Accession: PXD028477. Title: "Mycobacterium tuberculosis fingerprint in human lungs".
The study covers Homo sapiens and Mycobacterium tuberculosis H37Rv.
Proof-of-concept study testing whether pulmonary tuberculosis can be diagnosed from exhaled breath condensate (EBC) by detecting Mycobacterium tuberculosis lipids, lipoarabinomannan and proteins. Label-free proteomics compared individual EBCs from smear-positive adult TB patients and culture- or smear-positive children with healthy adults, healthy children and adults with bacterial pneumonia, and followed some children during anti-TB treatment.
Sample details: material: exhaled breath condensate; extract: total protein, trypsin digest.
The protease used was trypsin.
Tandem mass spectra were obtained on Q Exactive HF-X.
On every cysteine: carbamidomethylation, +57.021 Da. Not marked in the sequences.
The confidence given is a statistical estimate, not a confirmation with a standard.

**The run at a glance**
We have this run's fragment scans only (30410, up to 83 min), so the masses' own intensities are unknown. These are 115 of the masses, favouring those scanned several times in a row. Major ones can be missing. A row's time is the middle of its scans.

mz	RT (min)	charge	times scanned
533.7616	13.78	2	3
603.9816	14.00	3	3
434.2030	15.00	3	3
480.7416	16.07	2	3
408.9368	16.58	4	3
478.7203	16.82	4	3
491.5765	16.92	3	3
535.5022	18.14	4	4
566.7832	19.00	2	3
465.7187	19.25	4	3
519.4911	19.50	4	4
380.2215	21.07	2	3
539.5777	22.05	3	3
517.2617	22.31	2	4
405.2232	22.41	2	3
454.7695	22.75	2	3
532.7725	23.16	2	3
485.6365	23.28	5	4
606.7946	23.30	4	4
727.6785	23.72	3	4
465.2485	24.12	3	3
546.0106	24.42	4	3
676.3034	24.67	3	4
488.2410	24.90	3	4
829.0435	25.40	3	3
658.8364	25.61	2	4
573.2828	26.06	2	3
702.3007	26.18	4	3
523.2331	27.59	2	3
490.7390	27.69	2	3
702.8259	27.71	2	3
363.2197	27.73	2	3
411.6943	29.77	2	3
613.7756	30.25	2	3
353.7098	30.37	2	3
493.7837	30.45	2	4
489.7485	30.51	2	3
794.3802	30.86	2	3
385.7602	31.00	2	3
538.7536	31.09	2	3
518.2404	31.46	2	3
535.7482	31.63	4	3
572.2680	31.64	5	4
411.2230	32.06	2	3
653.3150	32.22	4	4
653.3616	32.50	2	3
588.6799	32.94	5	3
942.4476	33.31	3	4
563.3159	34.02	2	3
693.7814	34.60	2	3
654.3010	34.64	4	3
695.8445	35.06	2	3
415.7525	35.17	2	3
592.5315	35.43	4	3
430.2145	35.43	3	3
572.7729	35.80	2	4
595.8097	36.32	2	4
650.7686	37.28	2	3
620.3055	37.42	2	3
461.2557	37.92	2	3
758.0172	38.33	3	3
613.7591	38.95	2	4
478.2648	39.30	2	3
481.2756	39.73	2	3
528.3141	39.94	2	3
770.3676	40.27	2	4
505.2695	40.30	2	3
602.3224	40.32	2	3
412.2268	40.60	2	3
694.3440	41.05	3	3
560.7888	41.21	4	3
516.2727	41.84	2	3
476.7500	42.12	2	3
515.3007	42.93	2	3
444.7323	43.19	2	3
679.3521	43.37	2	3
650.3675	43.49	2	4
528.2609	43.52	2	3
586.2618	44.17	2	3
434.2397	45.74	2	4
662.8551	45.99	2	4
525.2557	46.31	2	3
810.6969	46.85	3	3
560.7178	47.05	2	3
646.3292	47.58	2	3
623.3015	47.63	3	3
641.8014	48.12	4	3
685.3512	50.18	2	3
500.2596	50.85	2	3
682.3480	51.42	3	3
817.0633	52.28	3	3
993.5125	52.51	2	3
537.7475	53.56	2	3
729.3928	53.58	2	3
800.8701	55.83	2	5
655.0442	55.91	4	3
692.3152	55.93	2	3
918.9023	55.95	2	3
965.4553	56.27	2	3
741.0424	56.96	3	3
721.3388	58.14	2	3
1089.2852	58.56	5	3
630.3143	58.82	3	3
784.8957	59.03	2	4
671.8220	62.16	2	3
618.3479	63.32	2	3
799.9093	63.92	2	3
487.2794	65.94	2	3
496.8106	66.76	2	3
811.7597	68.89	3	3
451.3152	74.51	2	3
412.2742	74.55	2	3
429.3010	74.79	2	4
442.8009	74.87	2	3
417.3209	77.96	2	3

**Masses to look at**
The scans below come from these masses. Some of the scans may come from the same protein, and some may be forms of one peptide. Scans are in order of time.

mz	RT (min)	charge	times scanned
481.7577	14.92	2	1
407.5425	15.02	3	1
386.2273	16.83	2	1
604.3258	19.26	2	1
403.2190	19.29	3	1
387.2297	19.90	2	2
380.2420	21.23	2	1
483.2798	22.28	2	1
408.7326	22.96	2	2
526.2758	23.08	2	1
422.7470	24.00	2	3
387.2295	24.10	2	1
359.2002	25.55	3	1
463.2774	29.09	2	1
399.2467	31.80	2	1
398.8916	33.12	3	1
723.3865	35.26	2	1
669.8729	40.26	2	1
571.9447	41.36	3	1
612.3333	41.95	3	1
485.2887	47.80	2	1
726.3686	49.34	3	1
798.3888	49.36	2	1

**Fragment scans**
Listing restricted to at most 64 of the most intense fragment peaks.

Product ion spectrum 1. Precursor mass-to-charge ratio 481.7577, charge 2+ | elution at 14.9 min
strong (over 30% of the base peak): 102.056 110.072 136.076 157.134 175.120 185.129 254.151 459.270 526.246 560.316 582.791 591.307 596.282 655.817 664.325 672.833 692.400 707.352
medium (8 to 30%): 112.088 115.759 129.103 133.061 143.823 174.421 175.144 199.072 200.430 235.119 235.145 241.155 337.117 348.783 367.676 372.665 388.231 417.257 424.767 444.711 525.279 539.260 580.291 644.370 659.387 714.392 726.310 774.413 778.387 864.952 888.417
Sequence: LAAM(ox)TAAAAR
Conf.: secure, 99%
Interpreted peaks: immonium R-NH3 112.088, a2 157.134, y1 175.120, b2 185.129, y4 388.231, y5 459.270, y6 560.316, y7 707.352, y8-CH4SO 714.392, y8 778.387

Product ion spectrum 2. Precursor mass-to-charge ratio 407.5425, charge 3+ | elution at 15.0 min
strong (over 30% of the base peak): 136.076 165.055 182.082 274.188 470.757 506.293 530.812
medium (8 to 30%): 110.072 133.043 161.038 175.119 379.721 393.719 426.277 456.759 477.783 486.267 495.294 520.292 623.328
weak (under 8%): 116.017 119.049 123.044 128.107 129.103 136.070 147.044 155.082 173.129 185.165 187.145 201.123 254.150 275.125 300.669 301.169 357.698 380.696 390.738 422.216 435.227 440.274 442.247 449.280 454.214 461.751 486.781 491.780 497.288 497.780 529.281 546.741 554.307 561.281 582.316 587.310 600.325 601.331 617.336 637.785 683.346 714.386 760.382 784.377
Sequence: VTIM(ox)HHPDVR
Conf.: probable, 90%
Interpreted peaks: immonium H 110.072, a2 173.129, y1 175.119, b2 201.123, y2 274.188, y6^2 380.696, y7-CH4SO^2 422.216, y7^2 454.214, y4 486.267, y9-CH4SO^2 529.281, y9^2 561.281, y5 623.328, y6 760.382

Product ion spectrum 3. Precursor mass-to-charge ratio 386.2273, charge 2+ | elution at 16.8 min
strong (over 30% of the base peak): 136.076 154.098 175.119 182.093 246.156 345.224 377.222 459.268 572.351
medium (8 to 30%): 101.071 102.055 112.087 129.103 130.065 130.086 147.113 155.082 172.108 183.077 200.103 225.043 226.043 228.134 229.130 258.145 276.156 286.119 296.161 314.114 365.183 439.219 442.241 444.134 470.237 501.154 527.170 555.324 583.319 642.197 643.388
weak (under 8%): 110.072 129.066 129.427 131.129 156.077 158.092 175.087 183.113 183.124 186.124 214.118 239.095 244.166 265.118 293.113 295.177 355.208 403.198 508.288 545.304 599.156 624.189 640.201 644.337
Sequence: QALNVAR
Conf.: secure, 99%
Interpreted peaks: a1 101.071, immonium R-NH3 112.087, y1-NH3 158.092, a2 172.108, y1 175.119, b2-H2O 182.093, b2-NH3 183.077, internal-NV-CO 186.124, b2 200.103, internal-NV 214.118, internal-LN 228.134, y2-NH3 229.130, y2 246.156, b3-H2O 295.177, b3-NH3 296.161, y3 345.224, precursor-H2O^2 377.222, y4-NH3 442.241, y4 459.268, b5-H2O 508.288, y5-NH3 555.324, y5 572.351, y6 643.388

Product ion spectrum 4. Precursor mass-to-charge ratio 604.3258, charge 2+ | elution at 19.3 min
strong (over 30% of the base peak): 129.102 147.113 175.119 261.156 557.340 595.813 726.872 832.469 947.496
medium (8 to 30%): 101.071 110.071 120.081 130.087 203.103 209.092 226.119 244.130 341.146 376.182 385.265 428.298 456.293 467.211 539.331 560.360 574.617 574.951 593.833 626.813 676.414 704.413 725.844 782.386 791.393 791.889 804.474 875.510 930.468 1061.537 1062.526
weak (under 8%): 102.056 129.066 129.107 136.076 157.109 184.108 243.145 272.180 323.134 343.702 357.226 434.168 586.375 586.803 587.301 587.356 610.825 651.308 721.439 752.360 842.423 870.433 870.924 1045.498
Sequence: RVTVTFQDNK
Conf.: secure, 99%
Interpreted peaks: immonium Q 101.071, immonium F 120.081, y1-H2O 129.102, y1-NH3 130.087, y1 147.113, y2-H2O 243.145, y2-NH3 244.130, y2 261.156, b6-H2O^2 343.702, b3 357.226, y3 376.182, a4 428.298, b4 456.293, b5-H2O 539.331, b5 557.340, precursor-NH3^2 595.813, y5 651.308, a6 676.414, b6 704.413, y6 752.360, a7 804.474, b7 832.469, b8-NH3 930.468, b8 947.496, b9 1061.537

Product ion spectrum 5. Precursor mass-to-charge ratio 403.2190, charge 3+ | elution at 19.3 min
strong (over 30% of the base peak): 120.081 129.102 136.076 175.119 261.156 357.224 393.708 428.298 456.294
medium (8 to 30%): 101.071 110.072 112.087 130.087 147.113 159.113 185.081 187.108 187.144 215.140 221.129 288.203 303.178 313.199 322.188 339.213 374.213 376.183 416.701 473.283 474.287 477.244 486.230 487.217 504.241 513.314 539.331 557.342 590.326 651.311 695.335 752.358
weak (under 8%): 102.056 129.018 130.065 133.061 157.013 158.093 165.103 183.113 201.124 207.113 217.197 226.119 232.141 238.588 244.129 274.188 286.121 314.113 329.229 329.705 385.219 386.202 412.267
The same neutral mass as scan 4, in a different charge state and at about the same time. The peaks in common include scan 4's b3, b4, b5, y1, y2, y3, y5 and y6.
Sequence: RVTVTFQDNK
Conf.: secure, 99%
Interpreted peaks: immonium Q 101.071, immonium R-NH3 112.087, b2-NH3^2 120.081, y1-H2O 129.102, y1-NH3 130.087, y1 147.113, y2-NH3 244.129, y2 261.156, a3 329.229, b3-H2O 339.213, b3 357.224, y3 376.183, a4 428.298, b4 456.294, y4-H2O 486.230, y4-NH3 487.217, y4 504.241, b5-H2O 539.331, b5 557.342, y5 651.311, y6 752.358

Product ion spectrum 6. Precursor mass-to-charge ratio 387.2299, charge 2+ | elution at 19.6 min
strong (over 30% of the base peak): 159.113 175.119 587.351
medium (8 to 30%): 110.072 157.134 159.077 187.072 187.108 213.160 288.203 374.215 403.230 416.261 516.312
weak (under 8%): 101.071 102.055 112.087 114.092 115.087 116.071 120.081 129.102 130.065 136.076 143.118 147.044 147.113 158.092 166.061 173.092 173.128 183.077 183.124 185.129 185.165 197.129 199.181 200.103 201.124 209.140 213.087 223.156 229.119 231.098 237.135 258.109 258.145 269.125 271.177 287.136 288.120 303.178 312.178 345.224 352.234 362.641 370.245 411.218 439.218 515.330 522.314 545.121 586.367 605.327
Sequence: SVAIVER
Conf.: favoured, 80%
Interpreted peaks: immonium E 102.055, immonium R-NH3 112.087, internal-AI-CO 157.134, y1-NH3 158.092, a2 159.113, y1 175.119, internal-AI 185.129, internal-IV-CO 185.165, b2 187.108, internal-VE-CO 201.124, internal-IV 213.160, internal-VE 229.119, b3 258.145, y2-NH3 287.136, y3 403.230, y4 516.312, y5 587.351

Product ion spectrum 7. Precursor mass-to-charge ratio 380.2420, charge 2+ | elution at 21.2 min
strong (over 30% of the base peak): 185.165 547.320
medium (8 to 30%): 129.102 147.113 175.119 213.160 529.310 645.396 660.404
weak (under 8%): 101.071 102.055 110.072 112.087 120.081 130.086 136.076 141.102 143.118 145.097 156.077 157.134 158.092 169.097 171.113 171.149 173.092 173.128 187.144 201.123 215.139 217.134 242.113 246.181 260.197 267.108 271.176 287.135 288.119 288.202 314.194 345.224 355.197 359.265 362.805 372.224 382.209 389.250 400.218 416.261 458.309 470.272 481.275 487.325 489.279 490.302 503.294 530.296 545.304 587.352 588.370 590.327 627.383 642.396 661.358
Sequence: VIGTTLR
Conf.: probable, 90%
Interpreted peaks: immonium R-NH3 112.087, internal-IG-CO 143.118, y1-NH3 158.092, internal-IG 171.113, y1 175.119, a2 185.165, internal-TL-CO 187.144, b2 213.160, internal-TL 215.139, y2-NH3 271.176, y2 288.202, y3-NH3 372.224, y3 389.250, y4 490.302, y5-H2O 529.310, y5-NH3 530.296, y5 547.320, y6-H2O 642.396, y6 660.404

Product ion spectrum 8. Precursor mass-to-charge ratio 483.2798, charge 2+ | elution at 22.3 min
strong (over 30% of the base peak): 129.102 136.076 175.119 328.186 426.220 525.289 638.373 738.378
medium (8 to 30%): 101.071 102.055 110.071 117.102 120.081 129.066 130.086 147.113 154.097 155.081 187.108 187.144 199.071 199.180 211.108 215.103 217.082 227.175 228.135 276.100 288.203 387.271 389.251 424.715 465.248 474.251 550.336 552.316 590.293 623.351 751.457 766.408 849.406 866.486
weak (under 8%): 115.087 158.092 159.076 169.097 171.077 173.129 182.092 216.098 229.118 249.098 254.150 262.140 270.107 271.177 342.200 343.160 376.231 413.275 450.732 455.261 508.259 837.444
Sequence: VDLIVGHGR
Conf.: secure, 99%
Interpreted peaks: immonium H 110.071, y1-NH3 158.092, y1 175.119, a2 187.108, b2 215.103, b3 328.186, internal-DLI 342.200, y7^2 376.231, y4 426.220, y5-NH3 508.259, y5 525.289, y6 638.373, y7 751.457, y8 866.486
Probably mixed in: QASEYVIR [z=2] - y2 288.203, y3 387.271, y4 550.336, y6 766.408, y7 837.444

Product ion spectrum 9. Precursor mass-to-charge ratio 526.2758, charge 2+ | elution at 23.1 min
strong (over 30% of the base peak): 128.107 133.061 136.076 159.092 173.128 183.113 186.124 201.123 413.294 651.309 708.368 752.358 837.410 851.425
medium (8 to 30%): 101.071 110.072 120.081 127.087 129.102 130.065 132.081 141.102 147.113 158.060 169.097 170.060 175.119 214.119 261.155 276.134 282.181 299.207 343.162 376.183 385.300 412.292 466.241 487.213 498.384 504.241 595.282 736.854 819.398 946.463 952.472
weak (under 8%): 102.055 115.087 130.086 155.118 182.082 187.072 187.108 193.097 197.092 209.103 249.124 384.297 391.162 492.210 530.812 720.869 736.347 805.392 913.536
Relative to scan 5, this peptide measures about 156.10 Da lighter. The peaks in common include that scan's y1, y2, y3, y4, y5 and y6. Moved by the same mass: scan 5's b3 to 201.123 (b2 here).
Sequence: VTVTFQDNK
Conf.: secure, 99%
Interpreted peaks: immonium Q 101.071, immonium F 120.081, y1-H2O 129.102, y1-NH3 130.086, y1 147.113, a2 173.128, b2-H2O 183.113, b2 201.123, y2 261.155, b3-H2O 282.181, y3 376.183, internal-FQD 391.162, y4-NH3 487.213, internal-TFQD 492.210, y4 504.241, y5 651.309, y6 752.358, y7 851.425, y8 952.472

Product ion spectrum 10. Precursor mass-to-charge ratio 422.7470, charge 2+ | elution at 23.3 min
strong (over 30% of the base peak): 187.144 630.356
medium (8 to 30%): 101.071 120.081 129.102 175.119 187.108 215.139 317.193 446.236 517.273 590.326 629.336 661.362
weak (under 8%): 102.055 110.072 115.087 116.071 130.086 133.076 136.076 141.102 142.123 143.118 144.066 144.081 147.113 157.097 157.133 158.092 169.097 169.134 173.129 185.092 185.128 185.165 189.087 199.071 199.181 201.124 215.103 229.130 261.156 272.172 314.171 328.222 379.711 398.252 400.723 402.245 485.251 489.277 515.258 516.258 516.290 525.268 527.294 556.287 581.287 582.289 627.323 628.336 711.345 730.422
Sequence: TILAEAAR
Conf.: secure, 99%
Interpreted peaks: immonium E 102.055, internal-LA-CO 157.133, y1-NH3 158.092, y1 175.119, internal-LA 185.128, a2 187.144, b2 215.139, y2-NH3 229.130, internal-LAE 314.171, y3 317.193, b3 328.222, y4 446.236, y5 517.273, y6 630.356

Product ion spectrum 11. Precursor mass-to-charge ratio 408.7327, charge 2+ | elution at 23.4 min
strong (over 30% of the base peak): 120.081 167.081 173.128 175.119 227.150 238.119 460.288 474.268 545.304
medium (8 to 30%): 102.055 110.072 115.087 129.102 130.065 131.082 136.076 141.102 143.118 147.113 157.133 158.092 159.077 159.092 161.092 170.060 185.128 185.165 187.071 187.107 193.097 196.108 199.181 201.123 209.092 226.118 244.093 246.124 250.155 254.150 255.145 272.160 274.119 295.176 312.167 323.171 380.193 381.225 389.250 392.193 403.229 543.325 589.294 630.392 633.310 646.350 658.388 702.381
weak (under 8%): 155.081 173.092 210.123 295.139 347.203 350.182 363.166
Sequence: ASIAALDR
Conf.: secure, 99%
Interpreted peaks: a2 131.082, y1-NH3 158.092, b2 159.077, y1 175.119, b3-H2O 254.150, b3 272.160, y3 403.229, y4 474.268, y5 545.304, y6 658.388

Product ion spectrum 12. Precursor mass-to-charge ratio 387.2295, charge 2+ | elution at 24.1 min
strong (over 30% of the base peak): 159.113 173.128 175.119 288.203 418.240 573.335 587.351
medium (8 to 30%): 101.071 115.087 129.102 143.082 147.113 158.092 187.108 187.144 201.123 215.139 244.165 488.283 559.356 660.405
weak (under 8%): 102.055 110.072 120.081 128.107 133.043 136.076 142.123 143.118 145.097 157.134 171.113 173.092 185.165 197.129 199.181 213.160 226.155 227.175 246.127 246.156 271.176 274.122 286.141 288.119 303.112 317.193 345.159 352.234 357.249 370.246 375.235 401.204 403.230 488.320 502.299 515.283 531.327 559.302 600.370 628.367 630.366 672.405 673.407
Sequence: TVAVDLR
Conf.: secure, 99%
Interpreted peaks: internal-VA-CO 143.118, y1-NH3 158.092, internal-VA 171.113, a2 173.128, y1 175.119, b2 201.123, a3 244.165, y2-NH3 271.176, internal-AVD 286.141, y2 288.203, y3 403.230, y4 502.299, y5 573.335, y6 672.405

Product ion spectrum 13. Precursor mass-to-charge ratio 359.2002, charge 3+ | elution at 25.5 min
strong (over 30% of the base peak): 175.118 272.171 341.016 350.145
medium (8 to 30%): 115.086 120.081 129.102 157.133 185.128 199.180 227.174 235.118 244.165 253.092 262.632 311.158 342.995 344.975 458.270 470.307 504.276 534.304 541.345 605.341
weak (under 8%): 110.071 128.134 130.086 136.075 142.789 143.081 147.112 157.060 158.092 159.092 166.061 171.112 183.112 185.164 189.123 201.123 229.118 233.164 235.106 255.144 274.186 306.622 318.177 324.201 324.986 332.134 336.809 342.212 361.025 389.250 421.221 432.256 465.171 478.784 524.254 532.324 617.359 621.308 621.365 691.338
Sequence: ILLDPHDPR
Conf.: probable, 90%
Interpreted peaks: immonium H 110.071, y1-NH3 158.092, y1 175.118, a2 199.180, b2 227.174, y2-NH3 255.144, y4^2 262.632, y2 272.171, y5^2 311.158, internal-DPH 350.145, internal-DPHD 465.171, y4 524.254, y5 621.308

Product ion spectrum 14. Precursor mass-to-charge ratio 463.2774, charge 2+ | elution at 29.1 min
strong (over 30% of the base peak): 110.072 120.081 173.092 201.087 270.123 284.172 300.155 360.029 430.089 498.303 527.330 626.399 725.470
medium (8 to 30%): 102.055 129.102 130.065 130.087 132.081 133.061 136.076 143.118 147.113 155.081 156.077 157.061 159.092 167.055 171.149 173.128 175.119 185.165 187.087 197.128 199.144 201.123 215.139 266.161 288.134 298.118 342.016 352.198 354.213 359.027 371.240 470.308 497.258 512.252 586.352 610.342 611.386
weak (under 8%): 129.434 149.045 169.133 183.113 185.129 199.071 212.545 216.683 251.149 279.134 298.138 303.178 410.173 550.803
Sequence: AEVVGVPVR
Conf.: secure, 99%
Interpreted peaks: immonium E 102.055, a2 173.092, y1 175.119, b2 201.087, b3 300.155, y3-NH3 354.213, y3 371.240, y4 470.308, y5 527.330, y6 626.399, y7 725.470

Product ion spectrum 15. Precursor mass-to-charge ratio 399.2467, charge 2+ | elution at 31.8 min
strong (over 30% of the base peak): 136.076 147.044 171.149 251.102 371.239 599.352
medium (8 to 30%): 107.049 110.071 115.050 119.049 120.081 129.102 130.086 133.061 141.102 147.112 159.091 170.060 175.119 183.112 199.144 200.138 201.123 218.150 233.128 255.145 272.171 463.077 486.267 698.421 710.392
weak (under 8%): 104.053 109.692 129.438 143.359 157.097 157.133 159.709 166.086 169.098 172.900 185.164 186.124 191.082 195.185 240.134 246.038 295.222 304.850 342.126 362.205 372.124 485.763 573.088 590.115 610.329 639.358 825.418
Sequence: VVLDVPR
Conf.: secure, 99%
Interpreted peaks: a2 171.149, y1 175.119, b2 199.144, y2-NH3 255.145, y2 272.171, y3 371.239, y4 486.267, y5 599.352, y6 698.421

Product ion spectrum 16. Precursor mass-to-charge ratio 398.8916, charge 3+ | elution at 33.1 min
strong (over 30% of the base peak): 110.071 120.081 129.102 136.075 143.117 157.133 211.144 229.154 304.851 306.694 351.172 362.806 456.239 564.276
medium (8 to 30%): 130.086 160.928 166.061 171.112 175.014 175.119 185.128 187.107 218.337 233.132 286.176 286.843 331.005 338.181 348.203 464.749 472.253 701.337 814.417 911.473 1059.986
Sequence: VALPLHPEYR
Conf.: secure, 99%
Interpreted peaks: immonium H 110.071, immonium Y 136.075, a2 143.117, internal-AL-CO 157.133, b2 171.112, y1 175.119, internal-AL 185.128, internal-LP 211.144, y2 338.181, internal-PLH 348.203, y5^2 351.172, y7^2 456.239, y4 564.276, y5 701.337, y6 814.417, y7 911.473

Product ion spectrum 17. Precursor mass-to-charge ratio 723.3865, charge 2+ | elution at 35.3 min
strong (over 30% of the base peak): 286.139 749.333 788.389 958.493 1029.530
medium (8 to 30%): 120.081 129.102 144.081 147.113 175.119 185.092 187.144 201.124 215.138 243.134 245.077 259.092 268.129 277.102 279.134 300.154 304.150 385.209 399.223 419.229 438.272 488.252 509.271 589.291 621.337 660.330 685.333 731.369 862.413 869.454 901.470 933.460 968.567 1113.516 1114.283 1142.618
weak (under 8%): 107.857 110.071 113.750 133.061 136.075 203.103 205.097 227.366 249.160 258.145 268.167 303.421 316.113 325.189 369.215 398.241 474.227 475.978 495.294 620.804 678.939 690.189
Sequence: TTTLAGLGAAPTTDR
Conf.: secure, 99%
Interpreted peaks: y1 175.119, b2-H2O 185.092, internal-TL-CO 187.144, b2 203.103, internal-TL 215.138, b3-H2O 286.139, internal-PTT 300.154, b3 304.150, b4-H2O 399.223, y4-H2O 474.227, y5 589.291, y6 660.330, y7 731.369, y8 788.389, y9 901.470, y10 958.493, y11 1029.530, y12 1142.618

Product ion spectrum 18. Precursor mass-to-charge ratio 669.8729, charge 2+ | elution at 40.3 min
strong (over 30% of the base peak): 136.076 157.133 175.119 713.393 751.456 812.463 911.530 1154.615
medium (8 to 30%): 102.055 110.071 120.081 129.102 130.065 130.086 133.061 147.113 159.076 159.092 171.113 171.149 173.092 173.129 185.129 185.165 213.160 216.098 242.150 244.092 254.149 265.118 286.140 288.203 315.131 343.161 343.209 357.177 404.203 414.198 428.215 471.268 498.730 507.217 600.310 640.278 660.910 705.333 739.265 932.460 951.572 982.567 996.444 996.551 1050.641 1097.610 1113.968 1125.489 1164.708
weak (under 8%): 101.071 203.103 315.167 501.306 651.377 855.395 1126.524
Sequence: ALGDAVVLEQPAR
Conf.: secure, 99%
Interpreted peaks: immonium Q 101.071, immonium E 102.055, a2 157.133, internal-LG 171.113, y1 175.119, b2 185.129, internal-VL-CO 185.165, internal-VL 213.160, b3 242.150, internal-GDA 244.092, internal-LGD 286.140, internal-GDAV 343.161, y3 343.209, b4 357.177, b5 428.215, y4 471.268, y5 600.310, y6 713.393, y7 812.463, y8 911.530, y9 982.567, y11 1154.615

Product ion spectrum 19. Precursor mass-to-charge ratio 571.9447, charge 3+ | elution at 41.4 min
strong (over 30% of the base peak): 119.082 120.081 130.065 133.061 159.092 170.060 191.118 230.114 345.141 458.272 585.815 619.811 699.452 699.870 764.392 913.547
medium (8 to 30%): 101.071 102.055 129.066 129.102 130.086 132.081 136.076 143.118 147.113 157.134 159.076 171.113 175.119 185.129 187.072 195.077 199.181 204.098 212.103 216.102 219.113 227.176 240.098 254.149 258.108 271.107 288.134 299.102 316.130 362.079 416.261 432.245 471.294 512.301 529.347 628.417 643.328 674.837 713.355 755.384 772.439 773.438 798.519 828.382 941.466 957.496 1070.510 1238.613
Sequence: AFEQPDGTWHIEGVK
Conf.: probable, 90%
Interpreted peaks: immonium Q 101.071, immonium E 102.055, immonium F 120.081, y1-H2O 129.102, y1-NH3 130.086, y1 147.113, immonium W 159.092, a2 191.118, b2 219.113, y4 432.245, y11^2 619.811, y12-H2O^2 674.837, y11 1238.613
Probably mixed in: TQDVAVLQLR [z=2] - y1 175.119, b2 230.114, b3 345.141, y3 416.261, y4 529.347, y5 628.417, y6 699.452, y7 798.519, y8 913.547

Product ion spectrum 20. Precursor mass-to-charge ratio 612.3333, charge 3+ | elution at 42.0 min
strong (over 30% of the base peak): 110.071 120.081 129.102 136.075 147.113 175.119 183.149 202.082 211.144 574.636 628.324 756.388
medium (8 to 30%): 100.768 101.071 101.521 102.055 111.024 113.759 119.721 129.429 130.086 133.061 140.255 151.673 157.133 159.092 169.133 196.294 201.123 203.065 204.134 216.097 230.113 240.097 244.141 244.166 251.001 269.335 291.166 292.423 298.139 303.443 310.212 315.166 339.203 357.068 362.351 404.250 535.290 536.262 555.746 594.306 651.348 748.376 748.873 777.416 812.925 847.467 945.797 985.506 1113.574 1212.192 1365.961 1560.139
Sequence: LPIQQAAQAHELMLSGK
Conf.: secure, 99%
Interpreted peaks: immonium Q 101.071, immonium E 102.055, immonium H 110.071, y1-H2O 129.102, y1-NH3 130.086, y1 147.113, a2 183.149, y2 204.134, b2 211.144, y3 291.166, internal-PIQ 339.203, y4 404.250, y5 535.290, y16^3 574.636, b11^2 594.306, y12^2 628.324, y14^2 756.388, y7 777.416, y15^2 812.925, y9 985.506, y10 1113.574

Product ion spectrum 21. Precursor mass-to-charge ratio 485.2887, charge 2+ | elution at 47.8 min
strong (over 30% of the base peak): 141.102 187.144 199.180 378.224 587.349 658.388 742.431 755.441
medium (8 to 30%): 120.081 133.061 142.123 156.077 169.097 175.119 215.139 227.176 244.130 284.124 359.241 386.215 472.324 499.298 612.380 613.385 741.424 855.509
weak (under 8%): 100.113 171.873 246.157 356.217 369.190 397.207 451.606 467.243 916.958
Sequence: ITPADLLAR
Conf.: secure, 99%
Interpreted peaks: internal-PA-CO 141.102, internal-PA 169.097, y1 175.119, a2 187.144, internal-LL-CO 199.180, b2 215.139, internal-LL 227.176, y2 246.157, internal-PAD 284.124, y3 359.241, y7^2 378.224, internal-PADL 397.207, y4 472.324, y5 587.349, y6 658.388, y7 755.441

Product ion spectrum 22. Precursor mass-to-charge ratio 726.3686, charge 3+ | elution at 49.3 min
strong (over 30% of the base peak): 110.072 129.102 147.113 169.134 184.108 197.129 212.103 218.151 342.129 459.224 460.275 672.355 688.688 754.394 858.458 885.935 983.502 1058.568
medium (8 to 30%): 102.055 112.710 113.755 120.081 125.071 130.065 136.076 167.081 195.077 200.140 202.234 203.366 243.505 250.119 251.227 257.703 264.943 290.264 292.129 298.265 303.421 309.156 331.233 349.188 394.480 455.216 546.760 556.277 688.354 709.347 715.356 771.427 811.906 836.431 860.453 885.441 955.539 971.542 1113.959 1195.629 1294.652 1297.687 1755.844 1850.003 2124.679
Sequence: NPPVFDPNTHSISVPDELAK
Conf.: secure, 99%
Interpreted peaks: immonium E 102.055, immonium H 110.072, immonium F 120.081, y1-H2O 129.102, y1 147.113, internal-PV-CO 169.134, a2 184.108, b2-NH3 195.077, internal-PV 197.129, y2-H2O 200.140, b2 212.103, y2 218.151, b3-NH3 292.129, b3 309.156, y3 331.233, internal-PDE 342.129, internal-PDEL 455.216, internal-PVFD 459.224, y4 460.275, internal-PPVFD 556.277, y6 672.355, y19^3 688.354, y19^3 13C 688.688, y14^2 754.394, y7 771.427, y15^2 811.906, y8 858.458, y16^2 885.441, y16^2 13C 885.935, y9 971.542, y18^2 983.502, y10 1058.568, y11 1195.629

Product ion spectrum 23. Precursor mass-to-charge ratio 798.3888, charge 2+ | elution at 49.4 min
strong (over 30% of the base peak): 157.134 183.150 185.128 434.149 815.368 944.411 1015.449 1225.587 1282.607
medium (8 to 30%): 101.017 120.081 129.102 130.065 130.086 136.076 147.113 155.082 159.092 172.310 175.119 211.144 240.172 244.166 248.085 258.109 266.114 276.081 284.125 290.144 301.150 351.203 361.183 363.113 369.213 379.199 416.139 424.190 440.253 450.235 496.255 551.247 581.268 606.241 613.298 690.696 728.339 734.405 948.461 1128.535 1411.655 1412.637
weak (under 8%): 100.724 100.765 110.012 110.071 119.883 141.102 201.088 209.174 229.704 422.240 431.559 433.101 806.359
Sequence: LAEGPIAESFGYADR
Conf.: secure, 99%
Interpreted peaks: immonium F 120.081, immonium Y 136.076, internal-GP 155.082, a2 157.134, y1 175.119, internal-PI-CO 183.150, b2 185.128, internal-AE 201.088, internal-PI 211.144, internal-AEG 258.109, internal-EGP-H2O 266.114, internal-EGP 284.125, y2 290.144, y3 361.183, b5-H2O 450.235, y5 581.268, y11^2 613.298, y6 728.339, y7 815.368, y8 944.411, y9 1015.449, y10 1128.535, y11 1225.587, y12 1282.607, y13 1411.655

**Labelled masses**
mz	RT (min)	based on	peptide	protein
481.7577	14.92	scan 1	LAAM(ox)TAAAAR	murG
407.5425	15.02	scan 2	VTIM(ox)HHPDVR	fadE15
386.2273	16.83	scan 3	QALNVAR	trpB
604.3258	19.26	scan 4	RVTVTFQDNK	Rv2091c
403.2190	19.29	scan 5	RVTVTFQDNK	Rv2091c
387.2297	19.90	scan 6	SVAIVER (uncertain)	sthA, if the peptide is right
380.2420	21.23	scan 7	VIGTTLR	Probable oxidoreductase (P72043)
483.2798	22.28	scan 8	VDLIVGHGR	sthA
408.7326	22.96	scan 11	ASIAALDR	murG
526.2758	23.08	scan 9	VTVTFQDNK	Rv2091c
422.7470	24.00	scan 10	TILAEAAR	fadE15
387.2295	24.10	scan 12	TVAVDLR	Rv0731c (or a close relative)
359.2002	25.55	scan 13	ILLDPHDPR	narH
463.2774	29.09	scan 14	AEVVGVPVR	murG
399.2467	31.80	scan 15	VVLDVPR	msl3
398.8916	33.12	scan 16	VALPLHPEYR	narH
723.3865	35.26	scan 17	TTTLAGLGAAPTTDR	Rv0731c
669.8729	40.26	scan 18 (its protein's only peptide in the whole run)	ALGDAVVLEQPAR	Rv1501 (rests on one peptide)
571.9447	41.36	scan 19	AFEQPDGTWHIEGVK	fadE15
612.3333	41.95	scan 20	LPIQQAAQAHELMLSGK	Probable oxidoreductase (P72043)
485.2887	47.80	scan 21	ITPADLLAR	sthA
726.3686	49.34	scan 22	NPPVFDPNTHSISVPDELAK	fadE15
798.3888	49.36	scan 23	LAEGPIAESFGYADR	fadE15

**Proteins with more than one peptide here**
- Scans 1, 11 and 14: 3 peptides of UDP-N-acetylglucosamine--N-acetylmuramyl-(pentapeptide) pyrophosphoryl-undecaprenol N-acetylglucosamine transferase (murG, P9WJK9). These scans cover residues 196-212 and 374-383 of its 410 residues.
- Scans 2, 10, 19, 22 and 23: 5 peptides of Broad-specificity linear acyl-CoA dehydrogenase FadE5 (fadE15, O53158). These scans cover residues 40-82, 180-194 and 343-352 of its 609 residues.
- Scans 4, 5 and 9: 2 peptides of Uncharacterized protein Rv2091c (Rv2091c, P9WLJ5). These scans cover residues 226-235 of its 244 residues.
- Scans 7 and 20: 2 peptides of Probable oxidoreductase (Rv3777, P72043). These scans cover residues 259-265 and 303-319 of its 328 residues.
- Scans 8 and 21: 2 peptides of Probable soluble pyridine nucleotide transhydrogenase (sthA, P9WHH5). These scans cover residues 79-87 and 108-116 of its 468 residues. Scan 6 may belong here too.
- Scans 12 and 17: 2 peptides of Putative S-adenosyl-L-methionine-dependent methyltransferase Rv0731c (Rv0731c, P9WFI5). These scans cover residues 144-158 and 160-166 of its 318 residues. 1 of the peptides could also come from a close relative.
- Scans 13 and 16: 2 peptides of Probable respiratory nitrate reductase (Beta chain) NarH (narH, O06560). These scans cover residues 300-308 and 340-349 of its 558 residues.